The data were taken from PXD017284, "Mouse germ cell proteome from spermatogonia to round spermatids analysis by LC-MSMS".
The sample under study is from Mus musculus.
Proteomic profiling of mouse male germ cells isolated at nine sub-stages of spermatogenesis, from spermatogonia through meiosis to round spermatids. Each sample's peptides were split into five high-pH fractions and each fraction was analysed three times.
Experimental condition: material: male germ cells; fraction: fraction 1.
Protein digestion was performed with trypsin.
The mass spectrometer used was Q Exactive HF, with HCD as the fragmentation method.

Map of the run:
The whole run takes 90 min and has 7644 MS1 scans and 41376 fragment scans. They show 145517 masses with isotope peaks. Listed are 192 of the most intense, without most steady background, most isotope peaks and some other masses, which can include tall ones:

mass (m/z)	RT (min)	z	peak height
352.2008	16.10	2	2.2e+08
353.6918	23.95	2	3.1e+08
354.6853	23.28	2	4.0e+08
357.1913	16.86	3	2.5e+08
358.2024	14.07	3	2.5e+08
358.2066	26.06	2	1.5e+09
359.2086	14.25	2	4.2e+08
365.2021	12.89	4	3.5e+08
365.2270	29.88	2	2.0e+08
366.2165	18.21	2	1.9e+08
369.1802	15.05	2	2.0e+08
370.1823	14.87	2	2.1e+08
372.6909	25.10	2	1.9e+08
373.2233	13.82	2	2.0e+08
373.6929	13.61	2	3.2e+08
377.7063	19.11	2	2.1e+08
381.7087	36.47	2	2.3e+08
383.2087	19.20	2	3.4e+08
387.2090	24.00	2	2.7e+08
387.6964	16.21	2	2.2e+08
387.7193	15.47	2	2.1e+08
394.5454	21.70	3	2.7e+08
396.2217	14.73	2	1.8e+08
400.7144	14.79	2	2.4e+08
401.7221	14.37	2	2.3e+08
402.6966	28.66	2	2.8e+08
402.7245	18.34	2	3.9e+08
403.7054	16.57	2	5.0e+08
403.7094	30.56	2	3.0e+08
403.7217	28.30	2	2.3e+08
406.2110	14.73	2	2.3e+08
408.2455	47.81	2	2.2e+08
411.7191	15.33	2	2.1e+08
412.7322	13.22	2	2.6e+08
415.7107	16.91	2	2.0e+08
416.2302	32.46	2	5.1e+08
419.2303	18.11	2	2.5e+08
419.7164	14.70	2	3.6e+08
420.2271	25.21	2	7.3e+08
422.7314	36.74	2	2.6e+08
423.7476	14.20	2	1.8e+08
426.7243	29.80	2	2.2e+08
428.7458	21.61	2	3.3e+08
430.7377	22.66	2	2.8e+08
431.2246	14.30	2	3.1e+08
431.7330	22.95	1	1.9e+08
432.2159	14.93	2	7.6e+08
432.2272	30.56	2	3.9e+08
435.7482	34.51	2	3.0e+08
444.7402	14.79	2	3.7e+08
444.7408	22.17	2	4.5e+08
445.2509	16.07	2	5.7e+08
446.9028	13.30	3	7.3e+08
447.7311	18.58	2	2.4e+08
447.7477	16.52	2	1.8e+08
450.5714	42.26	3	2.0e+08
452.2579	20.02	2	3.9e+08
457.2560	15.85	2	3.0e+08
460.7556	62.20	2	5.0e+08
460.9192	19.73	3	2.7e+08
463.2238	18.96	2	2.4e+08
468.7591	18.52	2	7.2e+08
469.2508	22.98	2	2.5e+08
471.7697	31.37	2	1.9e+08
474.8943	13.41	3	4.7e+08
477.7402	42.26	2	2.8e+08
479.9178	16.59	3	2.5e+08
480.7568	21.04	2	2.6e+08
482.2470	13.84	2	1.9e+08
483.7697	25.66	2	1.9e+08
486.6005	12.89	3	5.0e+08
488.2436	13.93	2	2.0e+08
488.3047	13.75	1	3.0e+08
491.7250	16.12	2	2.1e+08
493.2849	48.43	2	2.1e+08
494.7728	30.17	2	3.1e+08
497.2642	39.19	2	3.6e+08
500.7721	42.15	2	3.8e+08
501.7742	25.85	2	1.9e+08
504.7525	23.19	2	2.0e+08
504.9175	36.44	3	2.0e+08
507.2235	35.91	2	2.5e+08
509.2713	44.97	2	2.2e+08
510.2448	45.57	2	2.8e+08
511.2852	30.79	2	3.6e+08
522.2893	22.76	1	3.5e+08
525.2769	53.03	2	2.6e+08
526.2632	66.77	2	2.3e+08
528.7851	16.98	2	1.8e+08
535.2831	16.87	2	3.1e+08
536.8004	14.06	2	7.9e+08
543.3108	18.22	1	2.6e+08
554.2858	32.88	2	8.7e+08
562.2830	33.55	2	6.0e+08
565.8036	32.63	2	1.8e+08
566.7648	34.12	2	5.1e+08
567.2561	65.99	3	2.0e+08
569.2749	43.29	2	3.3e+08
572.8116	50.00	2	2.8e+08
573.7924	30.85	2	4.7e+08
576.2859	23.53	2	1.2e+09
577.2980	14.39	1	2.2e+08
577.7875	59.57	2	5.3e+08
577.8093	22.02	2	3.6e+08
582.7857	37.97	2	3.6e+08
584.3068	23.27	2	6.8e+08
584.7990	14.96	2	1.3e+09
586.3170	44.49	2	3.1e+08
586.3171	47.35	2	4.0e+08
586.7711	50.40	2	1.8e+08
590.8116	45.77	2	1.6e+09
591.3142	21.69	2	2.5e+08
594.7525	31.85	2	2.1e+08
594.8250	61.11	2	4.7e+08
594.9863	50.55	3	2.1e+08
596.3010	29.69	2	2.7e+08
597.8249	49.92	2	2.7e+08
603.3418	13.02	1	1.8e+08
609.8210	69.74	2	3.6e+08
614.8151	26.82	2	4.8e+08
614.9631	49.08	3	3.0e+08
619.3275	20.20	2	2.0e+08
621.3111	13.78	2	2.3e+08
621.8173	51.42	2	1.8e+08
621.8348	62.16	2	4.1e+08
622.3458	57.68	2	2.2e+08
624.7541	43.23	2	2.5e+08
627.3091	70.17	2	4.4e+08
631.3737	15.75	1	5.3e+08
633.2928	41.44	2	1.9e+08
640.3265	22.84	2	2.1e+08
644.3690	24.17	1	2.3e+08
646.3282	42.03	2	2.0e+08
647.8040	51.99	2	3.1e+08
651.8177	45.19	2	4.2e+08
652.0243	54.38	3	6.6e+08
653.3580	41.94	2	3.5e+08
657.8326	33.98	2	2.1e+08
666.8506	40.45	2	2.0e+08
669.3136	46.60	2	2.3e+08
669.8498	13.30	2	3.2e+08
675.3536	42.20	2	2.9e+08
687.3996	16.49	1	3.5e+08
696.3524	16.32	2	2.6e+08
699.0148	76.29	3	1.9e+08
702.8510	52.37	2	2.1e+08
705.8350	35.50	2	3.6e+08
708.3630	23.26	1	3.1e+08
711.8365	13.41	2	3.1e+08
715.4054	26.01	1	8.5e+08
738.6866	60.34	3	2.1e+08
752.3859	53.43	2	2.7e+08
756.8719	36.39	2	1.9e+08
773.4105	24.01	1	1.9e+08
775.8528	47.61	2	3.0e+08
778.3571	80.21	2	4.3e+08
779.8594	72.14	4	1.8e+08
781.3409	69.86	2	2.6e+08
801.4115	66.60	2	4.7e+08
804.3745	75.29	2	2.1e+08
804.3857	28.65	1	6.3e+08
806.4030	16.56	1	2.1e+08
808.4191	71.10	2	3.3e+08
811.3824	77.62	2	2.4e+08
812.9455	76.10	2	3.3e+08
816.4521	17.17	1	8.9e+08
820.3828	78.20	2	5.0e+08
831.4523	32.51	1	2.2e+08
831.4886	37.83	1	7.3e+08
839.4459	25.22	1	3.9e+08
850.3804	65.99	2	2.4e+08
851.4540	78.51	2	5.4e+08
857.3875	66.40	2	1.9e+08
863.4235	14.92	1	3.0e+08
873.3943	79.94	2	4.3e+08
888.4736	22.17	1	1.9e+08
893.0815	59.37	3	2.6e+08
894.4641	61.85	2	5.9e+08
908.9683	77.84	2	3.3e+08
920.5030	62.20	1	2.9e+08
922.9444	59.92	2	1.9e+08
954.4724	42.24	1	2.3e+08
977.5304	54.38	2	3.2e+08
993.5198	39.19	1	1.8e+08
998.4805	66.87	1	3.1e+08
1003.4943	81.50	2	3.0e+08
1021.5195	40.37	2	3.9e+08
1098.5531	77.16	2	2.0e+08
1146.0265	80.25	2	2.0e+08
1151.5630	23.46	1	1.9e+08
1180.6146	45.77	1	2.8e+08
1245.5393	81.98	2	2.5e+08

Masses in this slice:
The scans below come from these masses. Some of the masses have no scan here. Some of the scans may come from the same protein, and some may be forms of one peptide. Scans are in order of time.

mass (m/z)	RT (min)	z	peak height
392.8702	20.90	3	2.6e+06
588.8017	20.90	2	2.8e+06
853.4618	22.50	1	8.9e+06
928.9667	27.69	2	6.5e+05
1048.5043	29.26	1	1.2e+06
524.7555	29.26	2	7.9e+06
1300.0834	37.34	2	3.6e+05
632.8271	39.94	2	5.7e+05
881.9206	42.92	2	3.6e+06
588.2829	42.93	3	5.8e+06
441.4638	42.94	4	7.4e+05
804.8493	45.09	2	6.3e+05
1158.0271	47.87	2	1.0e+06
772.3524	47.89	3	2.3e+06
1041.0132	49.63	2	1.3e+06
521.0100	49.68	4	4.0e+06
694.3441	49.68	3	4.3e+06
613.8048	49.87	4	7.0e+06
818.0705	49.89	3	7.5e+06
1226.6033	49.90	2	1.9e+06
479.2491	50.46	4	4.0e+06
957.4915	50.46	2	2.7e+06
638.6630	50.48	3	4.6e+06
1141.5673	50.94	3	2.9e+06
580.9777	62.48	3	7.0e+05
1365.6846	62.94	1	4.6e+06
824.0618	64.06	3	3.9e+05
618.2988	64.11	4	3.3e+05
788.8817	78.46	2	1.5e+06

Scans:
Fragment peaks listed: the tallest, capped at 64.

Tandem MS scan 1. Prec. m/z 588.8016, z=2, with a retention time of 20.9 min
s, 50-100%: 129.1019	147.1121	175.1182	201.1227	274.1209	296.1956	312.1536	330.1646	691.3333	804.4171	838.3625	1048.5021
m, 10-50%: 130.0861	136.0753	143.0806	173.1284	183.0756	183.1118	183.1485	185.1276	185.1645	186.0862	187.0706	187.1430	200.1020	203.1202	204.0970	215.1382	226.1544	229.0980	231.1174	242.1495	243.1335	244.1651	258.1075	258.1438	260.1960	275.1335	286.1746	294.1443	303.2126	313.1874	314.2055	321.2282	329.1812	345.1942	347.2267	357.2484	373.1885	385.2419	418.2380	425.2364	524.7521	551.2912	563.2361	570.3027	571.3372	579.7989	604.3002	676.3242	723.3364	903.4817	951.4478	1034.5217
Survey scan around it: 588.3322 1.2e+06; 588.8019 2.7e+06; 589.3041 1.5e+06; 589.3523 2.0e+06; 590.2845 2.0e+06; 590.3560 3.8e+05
Candidate: AAMVLSGEDRK, 0.99
Marked peaks: 804.4171: y7; 129.1019: y1-H2O; 691.3333: y6; 274.1209: b3; 147.1121: y1; 903.4817: y8; 130.0861: y1-NH3; 604.3002: y5; 303.2126: y2; 373.1885: b4; 143.0806: b2; 579.7989: prec-H2O++; 345.1942: a4; 1034.5217: y9; 258.1438: internal LSG; 418.2380: y3; 294.1443: y5-NH3++

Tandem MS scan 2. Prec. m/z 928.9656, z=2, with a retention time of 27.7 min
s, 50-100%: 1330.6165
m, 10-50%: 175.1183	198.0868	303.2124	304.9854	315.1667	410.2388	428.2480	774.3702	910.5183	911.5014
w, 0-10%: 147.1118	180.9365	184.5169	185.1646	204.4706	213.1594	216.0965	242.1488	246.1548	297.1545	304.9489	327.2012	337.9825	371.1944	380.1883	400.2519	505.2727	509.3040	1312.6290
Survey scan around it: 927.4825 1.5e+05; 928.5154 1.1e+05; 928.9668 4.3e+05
Candidate: LVNTVPSATAEPGDSDKR, 0.90
Marked peaks: 1330.6165: y13; 410.2388: b4-H2O; 175.1183: y1; 303.2124: y2; 774.3702: y7; 198.0868: internal NT-H2O; 428.2480: b4; 315.1667: internal VNT; 505.2727: y4; 297.1545: internal VNT-H2O; 185.1646: a2; 509.3040: b5-H2O; 213.1594: b2; 327.2012: b3; 216.0965: internal NT; 400.2519: a4

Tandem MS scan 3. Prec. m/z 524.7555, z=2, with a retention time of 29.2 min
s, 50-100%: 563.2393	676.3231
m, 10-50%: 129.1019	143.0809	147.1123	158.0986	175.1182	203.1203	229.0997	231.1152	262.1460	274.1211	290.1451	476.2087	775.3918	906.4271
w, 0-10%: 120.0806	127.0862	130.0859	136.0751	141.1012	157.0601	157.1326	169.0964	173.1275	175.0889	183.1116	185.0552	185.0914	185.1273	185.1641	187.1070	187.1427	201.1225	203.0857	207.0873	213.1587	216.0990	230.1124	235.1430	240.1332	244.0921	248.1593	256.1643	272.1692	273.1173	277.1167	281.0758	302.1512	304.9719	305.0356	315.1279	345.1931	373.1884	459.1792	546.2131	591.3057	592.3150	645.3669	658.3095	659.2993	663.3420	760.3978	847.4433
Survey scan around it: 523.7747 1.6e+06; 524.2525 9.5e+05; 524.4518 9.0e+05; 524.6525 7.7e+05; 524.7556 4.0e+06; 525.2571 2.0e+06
Relative to scan 1, the neutral mass is about 128.09 Da lighter. The peaks in common include that scan's b2, b3 and b4. Shifted by that mass: that scan's y2 to 175.1182 (y1 here), y3 to 290.1451 (y2 here), y5 to 476.2087 (y4 here), y6 to 563.2393 (y5 here), y7 to 676.3231 (y6 here).
Candidate: AAMVLSGEDR, 0.99
Marked peaks: 676.3231: y6; 563.2393: y5; 175.1182: y1; 274.1211: b3; 775.3918: y7; 203.1203: internal MV-CO; 476.2087: y4; 290.1451: y2; 143.0809: b2; 906.4271: y8; 231.1152: internal MV; 173.1275: internal LS-CO; 373.1884: b4; 203.0857: internal AM; 345.1931: a4; 201.1225: internal LS; 658.3095: y6-H2O; 273.1173: y2-NH3; 183.1116: internal LS-H2O; 185.1641: internal VL-CO; 175.0889: internal AM-CO; 546.2131: y5-NH3; 302.1512: internal AMV; 213.1587: internal VL; 659.2993: y6-NH3; 459.1792: y4-NH3

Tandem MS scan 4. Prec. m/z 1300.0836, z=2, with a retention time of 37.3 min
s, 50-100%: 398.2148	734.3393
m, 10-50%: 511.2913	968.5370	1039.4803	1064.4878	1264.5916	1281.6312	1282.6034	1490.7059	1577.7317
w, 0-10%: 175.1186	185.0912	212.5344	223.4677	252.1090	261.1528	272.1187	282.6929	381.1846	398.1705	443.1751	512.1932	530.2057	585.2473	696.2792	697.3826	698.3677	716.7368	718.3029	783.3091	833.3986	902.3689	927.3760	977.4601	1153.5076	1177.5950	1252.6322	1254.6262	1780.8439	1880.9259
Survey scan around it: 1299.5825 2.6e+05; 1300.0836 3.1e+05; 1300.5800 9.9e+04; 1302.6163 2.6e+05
Candidate: SPSEESTTTTSPESISGSVPSSGSSGR as its M+1 isotope, 0.99
Marked peaks: 734.3393: y8; 1490.7059: y16; 1064.4878: y12; 1577.7317: y17; 1264.5916: y14; 443.1751: internal PSEE; 530.2057: b5; 977.4601: y11; 175.1186: y1; 1177.5950: y13; 902.3689: b9-H2O; 833.3986: y9; 185.0912: b2; 512.1932: b5-H2O; 272.1187: b3

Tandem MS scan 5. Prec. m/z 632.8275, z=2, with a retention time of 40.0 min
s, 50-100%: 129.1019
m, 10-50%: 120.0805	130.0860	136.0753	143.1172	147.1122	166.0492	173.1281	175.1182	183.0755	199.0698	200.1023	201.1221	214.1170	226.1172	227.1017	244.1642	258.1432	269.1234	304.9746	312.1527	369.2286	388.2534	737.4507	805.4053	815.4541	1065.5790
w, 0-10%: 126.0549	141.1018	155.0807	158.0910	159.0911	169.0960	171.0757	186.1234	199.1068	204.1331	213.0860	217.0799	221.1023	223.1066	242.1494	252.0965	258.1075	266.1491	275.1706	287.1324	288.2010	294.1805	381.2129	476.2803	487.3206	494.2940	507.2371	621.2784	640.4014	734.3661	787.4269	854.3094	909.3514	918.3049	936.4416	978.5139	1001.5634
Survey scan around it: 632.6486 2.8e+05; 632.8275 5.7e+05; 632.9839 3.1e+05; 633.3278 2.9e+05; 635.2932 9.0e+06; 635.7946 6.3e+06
Candidate: AQSYAQEVLQK, 0.99
Marked peaks: 129.1019: y1-H2O; 200.1023: b2; 147.1122: y1; 183.0755: b2-NH3; 136.0753: imm Y; 130.0860: y1-NH3; 258.1432: y2-NH3; 815.4541: y7; 388.2534: y3; 269.1234: b3-H2O; 287.1324: b3; 275.1706: y2; 487.3206: y4; 978.5139: y8

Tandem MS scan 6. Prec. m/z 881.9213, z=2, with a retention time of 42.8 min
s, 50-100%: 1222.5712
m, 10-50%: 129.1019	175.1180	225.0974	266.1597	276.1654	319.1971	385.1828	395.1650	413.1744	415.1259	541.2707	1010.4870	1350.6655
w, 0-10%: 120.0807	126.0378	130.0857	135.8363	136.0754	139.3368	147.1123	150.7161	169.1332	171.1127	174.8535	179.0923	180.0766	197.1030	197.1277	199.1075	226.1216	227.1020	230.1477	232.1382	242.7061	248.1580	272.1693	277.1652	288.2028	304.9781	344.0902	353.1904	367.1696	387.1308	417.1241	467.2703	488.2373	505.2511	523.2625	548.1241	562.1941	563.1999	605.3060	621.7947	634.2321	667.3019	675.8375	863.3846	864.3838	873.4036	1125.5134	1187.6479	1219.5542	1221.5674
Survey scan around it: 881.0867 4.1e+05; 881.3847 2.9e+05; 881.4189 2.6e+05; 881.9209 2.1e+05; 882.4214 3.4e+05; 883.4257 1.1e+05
Candidate: STSHKPDEIYGMIER, 0.90
Marked peaks: 1222.5712: y10; 541.2707: b5; 385.1828: a4; 266.1597: internal HK; 413.1744: b4; 175.1180: y1; 1350.6655: y11; 1010.4870: y8; 225.0974: internal SH; 395.1650: b4-H2O; 353.1904: internal SHK; 136.0754: imm Y; 197.1030: internal SH-CO; 675.8375: y11++; 523.2625: b5-H2O; 1125.5134: y9; 605.3060: y5; 864.3838: b8-H2O; 873.4036: prec-NH3++

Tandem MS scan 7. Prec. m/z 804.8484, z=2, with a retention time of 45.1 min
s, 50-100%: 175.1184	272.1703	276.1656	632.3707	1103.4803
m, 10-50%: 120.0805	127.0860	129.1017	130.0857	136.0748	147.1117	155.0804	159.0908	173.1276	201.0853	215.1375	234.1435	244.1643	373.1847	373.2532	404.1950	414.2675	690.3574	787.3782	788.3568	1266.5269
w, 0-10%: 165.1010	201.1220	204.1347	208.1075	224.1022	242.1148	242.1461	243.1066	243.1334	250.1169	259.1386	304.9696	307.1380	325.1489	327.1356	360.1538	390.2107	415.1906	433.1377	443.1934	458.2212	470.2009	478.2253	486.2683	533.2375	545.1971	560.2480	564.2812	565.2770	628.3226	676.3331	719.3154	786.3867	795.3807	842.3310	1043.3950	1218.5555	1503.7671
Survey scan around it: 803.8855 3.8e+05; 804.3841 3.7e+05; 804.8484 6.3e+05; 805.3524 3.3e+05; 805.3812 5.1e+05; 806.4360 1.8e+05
Candidate: GPSTYPASEWEC[Carbamidomethyl]PK, 0.99
Marked peaks: 1103.4803: y9; 129.1017: y1-H2O; 147.1117: y1; 244.1643: y2; 136.0748: imm Y; 159.0908: imm W; 130.0857: y1-NH3; 155.0804: b2; 127.0860: a2; 404.1950: y3; 325.1489: b4-H2O; 224.1022: b3-H2O; 533.2375: y4; 719.3154: y5; 242.1148: b3

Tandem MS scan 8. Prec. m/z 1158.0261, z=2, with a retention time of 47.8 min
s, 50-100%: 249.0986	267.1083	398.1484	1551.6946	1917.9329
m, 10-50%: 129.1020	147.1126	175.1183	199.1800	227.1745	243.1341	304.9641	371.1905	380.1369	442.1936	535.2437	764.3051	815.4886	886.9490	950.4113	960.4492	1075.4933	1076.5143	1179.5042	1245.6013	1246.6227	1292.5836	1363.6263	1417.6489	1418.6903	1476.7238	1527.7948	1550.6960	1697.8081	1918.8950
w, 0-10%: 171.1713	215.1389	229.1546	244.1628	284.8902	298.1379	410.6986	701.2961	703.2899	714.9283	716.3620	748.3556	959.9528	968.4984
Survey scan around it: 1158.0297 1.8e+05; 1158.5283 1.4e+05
Candidate: EHMPSQELALTQSVGGDSSADR, 0.90
Marked peaks: 267.1083: b2; 398.1484: b3; 1917.9329: y19; 249.0986: b2-H2O; 175.1183: y1; 371.1905: internal QEL; 535.2437: y5; 1363.6263: y14; 243.1341: internal EL; 1179.5042: y12; 1292.5836: y13; 950.4113: y10; 442.1936: internal PSQE; 1476.7238: y15; 380.1369: b3-H2O; 764.3051: y8; 215.1389: internal LT

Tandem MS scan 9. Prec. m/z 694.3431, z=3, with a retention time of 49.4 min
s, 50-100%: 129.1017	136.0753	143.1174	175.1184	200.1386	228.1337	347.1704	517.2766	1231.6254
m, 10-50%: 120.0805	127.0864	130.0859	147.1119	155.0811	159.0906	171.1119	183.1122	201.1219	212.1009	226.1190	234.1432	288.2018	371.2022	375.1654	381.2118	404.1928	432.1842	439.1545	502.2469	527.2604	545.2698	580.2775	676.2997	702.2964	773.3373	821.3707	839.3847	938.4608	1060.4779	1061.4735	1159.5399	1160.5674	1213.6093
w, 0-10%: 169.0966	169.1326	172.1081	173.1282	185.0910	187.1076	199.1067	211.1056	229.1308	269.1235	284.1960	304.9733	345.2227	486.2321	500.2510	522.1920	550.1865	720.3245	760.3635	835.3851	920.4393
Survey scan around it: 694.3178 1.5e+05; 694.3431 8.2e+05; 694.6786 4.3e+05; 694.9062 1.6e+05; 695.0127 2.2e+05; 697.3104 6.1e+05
Candidate: GLLQDDAHPTLVTYADHSK, 0.99
Marked peaks: 143.1174: a2; 1231.6254: y11; 136.0753: imm Y; 129.1017: y1-H2O; 171.1119: b2; 371.2022: y3; 147.1119: y1; 130.0859: y1-NH3; 821.3707: y7; 439.1545: internal DDAH; 1213.6093: y11-H2O; 234.1432: y2; 720.3245: y6; 486.2321: y4; 284.1960: b3; 920.4393: y8; 835.3851: y15++

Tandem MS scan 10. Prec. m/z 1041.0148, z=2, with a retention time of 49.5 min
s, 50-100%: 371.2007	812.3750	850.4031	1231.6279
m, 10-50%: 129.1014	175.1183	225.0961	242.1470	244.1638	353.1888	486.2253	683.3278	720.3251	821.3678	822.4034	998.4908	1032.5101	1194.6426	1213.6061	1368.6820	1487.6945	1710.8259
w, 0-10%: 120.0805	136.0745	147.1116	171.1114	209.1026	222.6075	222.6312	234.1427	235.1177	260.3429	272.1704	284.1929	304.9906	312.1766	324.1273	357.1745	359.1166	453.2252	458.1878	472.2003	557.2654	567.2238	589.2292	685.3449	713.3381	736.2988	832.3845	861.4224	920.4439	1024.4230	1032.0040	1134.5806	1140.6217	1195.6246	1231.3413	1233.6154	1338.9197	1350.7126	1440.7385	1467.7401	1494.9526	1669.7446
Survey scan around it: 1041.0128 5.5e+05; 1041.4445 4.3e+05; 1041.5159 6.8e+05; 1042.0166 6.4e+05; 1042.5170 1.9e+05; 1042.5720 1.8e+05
Same neutral mass as scan 9, at another charge and at about the same time. Shared peaks include scan 9's y1, y2, y3, y4, y6, y7, y8 and y11.
Candidate: GLLQDDAHPTLVTYADHSK, 0.99
Marked peaks: 1231.6279: y11; 850.4031: b8; 371.2007: y3; 822.4034: a8; 129.1014: y1-H2O; 1213.6061: y11-H2O; 486.2253: y4; 720.3251: y6; 225.0961: internal HS; 1032.5101: prec-NH3++; 1368.6820: y12; 1710.8259: b16; 821.3678: y7; 353.1888: y3-H2O; 242.1470: internal LQ; 557.2654: y5; 359.1166: internal QDD; 832.3845: b8-H2O; 472.2003: internal LQDD; 171.1114: b2; 234.1427: y2; 147.1116: y1; 235.1177: internal HP; 136.0745: imm Y; 357.1745: internal LQD; 209.1026: internal AH; 284.1929: b3; 1134.5806: y10; 1669.7446: y15; 1032.0040: prec-H2O++; 713.3381: b7; 920.4439: y8; 685.3449: a7; 324.1273: internal DAH

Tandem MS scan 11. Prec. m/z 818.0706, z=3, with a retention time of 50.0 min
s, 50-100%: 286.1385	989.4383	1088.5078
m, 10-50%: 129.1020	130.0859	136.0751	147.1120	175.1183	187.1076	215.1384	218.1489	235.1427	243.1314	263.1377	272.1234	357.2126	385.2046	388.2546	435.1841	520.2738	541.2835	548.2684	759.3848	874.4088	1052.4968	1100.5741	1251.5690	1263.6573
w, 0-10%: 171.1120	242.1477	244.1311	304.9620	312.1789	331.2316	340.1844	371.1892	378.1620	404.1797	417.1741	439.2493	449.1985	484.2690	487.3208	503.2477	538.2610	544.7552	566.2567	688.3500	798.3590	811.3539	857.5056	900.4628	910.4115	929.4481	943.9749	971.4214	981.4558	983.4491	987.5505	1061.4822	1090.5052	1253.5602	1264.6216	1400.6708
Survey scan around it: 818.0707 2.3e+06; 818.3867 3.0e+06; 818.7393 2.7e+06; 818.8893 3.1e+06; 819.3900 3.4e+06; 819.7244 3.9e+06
Candidate: LEEGHSSAVAAHYNELQEVGLAK, 0.99
Marked peaks: 286.1385: internal EVG; 136.0751: imm Y; 1052.4968: b11; 129.1020: y1-H2O; 215.1384: a2; 388.2546: y4; 147.1120: y1; 218.1489: y2; 243.1314: b2; 1263.6573: y11; 1100.5741: y10; 130.0859: y1-NH3; 487.3208: y5; 857.5056: y8; 981.4558: b10; 566.2567: b5; 798.3590: b15++; 910.4115: b9; 242.1477: internal AVA; 538.2610: a5; 983.4491: b18++; 371.1892: internal ELQ; 943.9749: y18++; 811.3539: b8; 1061.4822: b20++; 900.4628: y17++; 331.2316: y3

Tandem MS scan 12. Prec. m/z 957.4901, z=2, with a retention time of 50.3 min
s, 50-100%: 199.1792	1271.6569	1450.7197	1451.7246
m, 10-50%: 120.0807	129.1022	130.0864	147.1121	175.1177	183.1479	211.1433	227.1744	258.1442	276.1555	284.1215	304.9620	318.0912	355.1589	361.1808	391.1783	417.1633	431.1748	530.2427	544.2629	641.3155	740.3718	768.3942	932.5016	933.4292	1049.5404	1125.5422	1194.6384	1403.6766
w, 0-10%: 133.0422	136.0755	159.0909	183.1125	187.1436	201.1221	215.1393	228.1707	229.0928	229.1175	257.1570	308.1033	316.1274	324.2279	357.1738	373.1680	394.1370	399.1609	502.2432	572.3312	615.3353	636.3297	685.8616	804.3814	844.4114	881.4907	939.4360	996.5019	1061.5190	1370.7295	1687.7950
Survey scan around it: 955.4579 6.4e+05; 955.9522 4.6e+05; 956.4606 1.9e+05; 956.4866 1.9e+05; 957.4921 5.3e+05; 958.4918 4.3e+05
Candidate: ILSDDVPIKEYHIDEK, 0.99
Marked peaks: 1271.6569: y10; 199.1792: a2; 129.1022: y1-H2O; 227.1744: b2; 318.0912: internal SDD; 147.1121: y1; 391.1783: y3; 258.1442: y2-H2O; 276.1555: y2; 933.4292: y7; 641.3155: y5; 130.0864: y1-NH3; 768.3942: internal PIKEYH; 740.3718: b7; 544.2629: b5; 431.1748: internal LSDD; 636.3297: y10++; 1061.5190: y8; 844.4114: y14++; 804.3814: y6; 373.1680: y3-H2O; 685.8616: y11++; 1687.7950: y14; 136.0755: imm Y; 1370.7295: y11

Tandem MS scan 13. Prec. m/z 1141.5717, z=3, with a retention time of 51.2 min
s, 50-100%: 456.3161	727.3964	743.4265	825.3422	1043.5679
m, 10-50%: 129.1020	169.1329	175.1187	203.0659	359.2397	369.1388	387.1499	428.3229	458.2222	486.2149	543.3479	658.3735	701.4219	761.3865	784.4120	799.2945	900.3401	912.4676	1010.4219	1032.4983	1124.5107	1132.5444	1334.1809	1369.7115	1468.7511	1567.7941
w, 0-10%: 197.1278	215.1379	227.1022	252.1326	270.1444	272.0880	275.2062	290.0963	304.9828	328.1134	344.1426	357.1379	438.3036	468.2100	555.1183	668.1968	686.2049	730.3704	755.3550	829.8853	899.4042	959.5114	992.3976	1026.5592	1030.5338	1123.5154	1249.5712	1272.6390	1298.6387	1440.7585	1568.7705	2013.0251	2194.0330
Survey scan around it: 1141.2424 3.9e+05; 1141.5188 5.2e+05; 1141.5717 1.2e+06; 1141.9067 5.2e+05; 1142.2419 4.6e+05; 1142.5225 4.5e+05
Candidate: SDSPVPTAPTSSGPKPSTTSVAPELATDPELEKK as its M+1 isotope, 0.90
Marked peaks: 743.4265: y6; 1369.7115: y12; 486.2149: b5; 387.1499: b4; 1468.7511: y29++; 369.1388: b4-H2O; 129.1020: y1-H2O; 1334.1809: y26++; 203.0659: b2; 458.2222: a5; 270.1444: internal PTA; 1030.5338: y9; 1440.7585: y13; 468.2100: b5-H2O; 275.2062: y2; 290.0963: b3; 252.1326: internal PTA-H2O; 272.0880: b3-H2O; 755.3550: b8; 2013.0251: y19

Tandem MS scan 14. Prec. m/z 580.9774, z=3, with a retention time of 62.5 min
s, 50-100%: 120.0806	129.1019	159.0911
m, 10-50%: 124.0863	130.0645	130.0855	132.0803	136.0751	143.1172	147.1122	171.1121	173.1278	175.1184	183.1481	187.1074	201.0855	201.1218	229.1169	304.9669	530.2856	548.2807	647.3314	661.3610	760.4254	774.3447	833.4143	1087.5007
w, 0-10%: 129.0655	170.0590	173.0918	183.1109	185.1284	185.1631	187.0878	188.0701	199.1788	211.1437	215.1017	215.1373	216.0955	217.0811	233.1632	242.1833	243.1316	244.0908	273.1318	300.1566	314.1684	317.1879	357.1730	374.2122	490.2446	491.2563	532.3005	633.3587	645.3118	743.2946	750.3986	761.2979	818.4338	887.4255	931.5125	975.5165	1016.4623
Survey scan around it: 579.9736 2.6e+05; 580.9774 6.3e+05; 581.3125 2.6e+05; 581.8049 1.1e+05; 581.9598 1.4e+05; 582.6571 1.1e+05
Candidate: IKEAIVAEIEDFHAR, 0.99
Marked peaks: 120.0806: imm F; 175.1184: y1; 530.2856: y4; 1087.5007: y9; 774.3447: y6; 645.3118: y5; 887.4255: y7; 1016.4623: y8; 242.1833: b2

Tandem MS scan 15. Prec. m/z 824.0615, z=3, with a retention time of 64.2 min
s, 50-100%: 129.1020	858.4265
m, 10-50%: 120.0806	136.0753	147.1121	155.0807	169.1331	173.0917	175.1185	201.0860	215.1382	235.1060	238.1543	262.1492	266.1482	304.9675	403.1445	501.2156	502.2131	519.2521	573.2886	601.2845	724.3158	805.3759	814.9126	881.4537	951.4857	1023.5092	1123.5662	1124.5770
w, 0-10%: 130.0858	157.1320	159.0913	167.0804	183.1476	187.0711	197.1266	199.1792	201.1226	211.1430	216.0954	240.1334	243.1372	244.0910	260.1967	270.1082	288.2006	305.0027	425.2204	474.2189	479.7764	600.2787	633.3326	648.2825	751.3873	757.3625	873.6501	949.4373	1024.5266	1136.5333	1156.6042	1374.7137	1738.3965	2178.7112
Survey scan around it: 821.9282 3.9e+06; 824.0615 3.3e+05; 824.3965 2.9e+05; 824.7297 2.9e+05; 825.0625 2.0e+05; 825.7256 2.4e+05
Candidate: AEGGTGEEHDLFAGLKPLEQESR, 0.85; or anything else, 0.15
Marked peaks: 858.4265: y7; 502.2131: y4-NH3; 175.1185: y1; 120.0806: imm F; 173.0917: a2; 262.1492: y2; 201.0860: b2; 519.2521: y4; 1156.6042: y10; 216.0954: internal GGT; 648.2825: y5; 244.0910: internal EGG; 1374.7137: y12

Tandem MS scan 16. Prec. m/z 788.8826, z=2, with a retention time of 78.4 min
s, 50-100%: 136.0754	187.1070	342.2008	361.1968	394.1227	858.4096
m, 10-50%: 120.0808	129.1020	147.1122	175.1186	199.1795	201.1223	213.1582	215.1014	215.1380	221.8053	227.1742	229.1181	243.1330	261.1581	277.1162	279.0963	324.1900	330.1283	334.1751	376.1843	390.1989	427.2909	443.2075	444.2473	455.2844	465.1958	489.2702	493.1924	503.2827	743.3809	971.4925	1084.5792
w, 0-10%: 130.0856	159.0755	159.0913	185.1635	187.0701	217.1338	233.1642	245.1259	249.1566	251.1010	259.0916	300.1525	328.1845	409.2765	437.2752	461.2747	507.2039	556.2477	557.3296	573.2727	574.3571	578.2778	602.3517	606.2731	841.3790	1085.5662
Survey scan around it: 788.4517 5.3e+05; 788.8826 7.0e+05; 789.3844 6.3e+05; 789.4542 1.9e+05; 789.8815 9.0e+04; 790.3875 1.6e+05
Candidate: YDDVLIN[Deamidated]GLPDWR, 0.99
Marked peaks: 342.2008: internal LIN[Deamidated]; 361.1968: y2; 394.1227: b3; 858.4096: y7; 136.0754: imm Y; 743.3809: y6; 971.4925: y8; 465.1958: a4; 175.1186: y1; 330.1283: internal DDV; 1084.5792: y9; 279.0963: b2; 493.1924: b4; 606.2731: b5; 573.2727: y4; 251.1010: a2; 159.0913: imm W; 841.3790: y7-NH3; 556.2477: y4-NH3; 578.2778: a5; 328.1845: internal DVL

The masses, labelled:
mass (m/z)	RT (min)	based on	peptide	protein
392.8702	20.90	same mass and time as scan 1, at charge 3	AAMVLSGEDRK	Sde2
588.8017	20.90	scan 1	AAMVLSGEDRK	Sde2
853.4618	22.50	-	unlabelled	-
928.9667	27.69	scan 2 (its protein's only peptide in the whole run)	LVNTVPSATAEPGDSDKR	Cars2 (rests on one peptide)
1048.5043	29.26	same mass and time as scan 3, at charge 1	AAMVLSGEDR	Sde2
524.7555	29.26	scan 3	AAMVLSGEDR	Sde2
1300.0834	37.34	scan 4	SPSEESTTTTSPESISGSVPSSGSSGR as its M+1 isotope	Rad23a
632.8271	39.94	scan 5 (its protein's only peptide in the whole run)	AQSYAQEVLQK	St3gal5 (rests on one peptide)
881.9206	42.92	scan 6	STSHKPDEIYGMIER	Mettl3
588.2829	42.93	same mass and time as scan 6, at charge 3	STSHKPDEIYGMIER	Mettl3
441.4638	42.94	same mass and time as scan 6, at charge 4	STSHKPDEIYGMIER	Mettl3
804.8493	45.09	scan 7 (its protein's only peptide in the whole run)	GPSTYPASEWEC[Carbamidomethyl]PK	Epb41 (rests on one peptide)
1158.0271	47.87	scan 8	EHMPSQELALTQSVGGDSSADR	Mettl3
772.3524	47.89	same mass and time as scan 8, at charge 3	EHMPSQELALTQSVGGDSSADR	Mettl3
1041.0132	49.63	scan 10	GLLQDDAHPTLVTYADHSK	Mettl3
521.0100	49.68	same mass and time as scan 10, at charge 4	GLLQDDAHPTLVTYADHSK	Mettl3
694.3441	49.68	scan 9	GLLQDDAHPTLVTYADHSK	Mettl3
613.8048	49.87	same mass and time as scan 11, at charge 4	LEEGHSSAVAAHYNELQEVGLAK	Rnmt
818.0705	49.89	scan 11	LEEGHSSAVAAHYNELQEVGLAK	Rnmt
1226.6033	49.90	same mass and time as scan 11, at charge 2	LEEGHSSAVAAHYNELQEVGLAK	Rnmt
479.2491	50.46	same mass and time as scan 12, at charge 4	ILSDDVPIKEYHIDEK	Rad23a
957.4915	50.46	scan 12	ILSDDVPIKEYHIDEK	Rad23a
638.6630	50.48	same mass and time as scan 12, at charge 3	ILSDDVPIKEYHIDEK	Rad23a
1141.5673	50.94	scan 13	SDSPVPTAPTSSGPKPSTTSVAPELATDPELEKK as its M+1 isotope	Mettl3
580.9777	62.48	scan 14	IKEAIVAEIEDFHAR	Mapk7
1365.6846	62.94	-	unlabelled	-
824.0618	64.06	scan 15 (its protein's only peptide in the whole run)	AEGGTGEEHDLFAGLKPLEQESR	Zswim8 (rests on one peptide)
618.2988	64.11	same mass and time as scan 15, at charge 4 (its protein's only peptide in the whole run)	AEGGTGEEHDLFAGLKPLEQESR	Zswim8 (rests on one peptide)
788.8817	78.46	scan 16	YDDVLIN[Deamidated]GLPDWR	Dnajc1

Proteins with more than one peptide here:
- Scans 1 and 3: 2 peptides of Splicing regulator SDE2 (Sde2, Q8K1J5). These scans cover residues 350-360 of its 448 residues.
- Scans 4 and 12: 2 peptides of UV excision repair protein RAD23 homolog A (Rad23a, P54726). These scans cover residues 54-69 and 123-149 of its 363 residues.
- Scans 6, 8, 9, 10 and 13: 4 peptides of N(6)-adenosine-methyltransferase catalytic subunit METTL3 (Mettl3, Q8C3P7). These scans cover residues 48-81, 134-152, 346-367 and 509-523 of its 580 residues.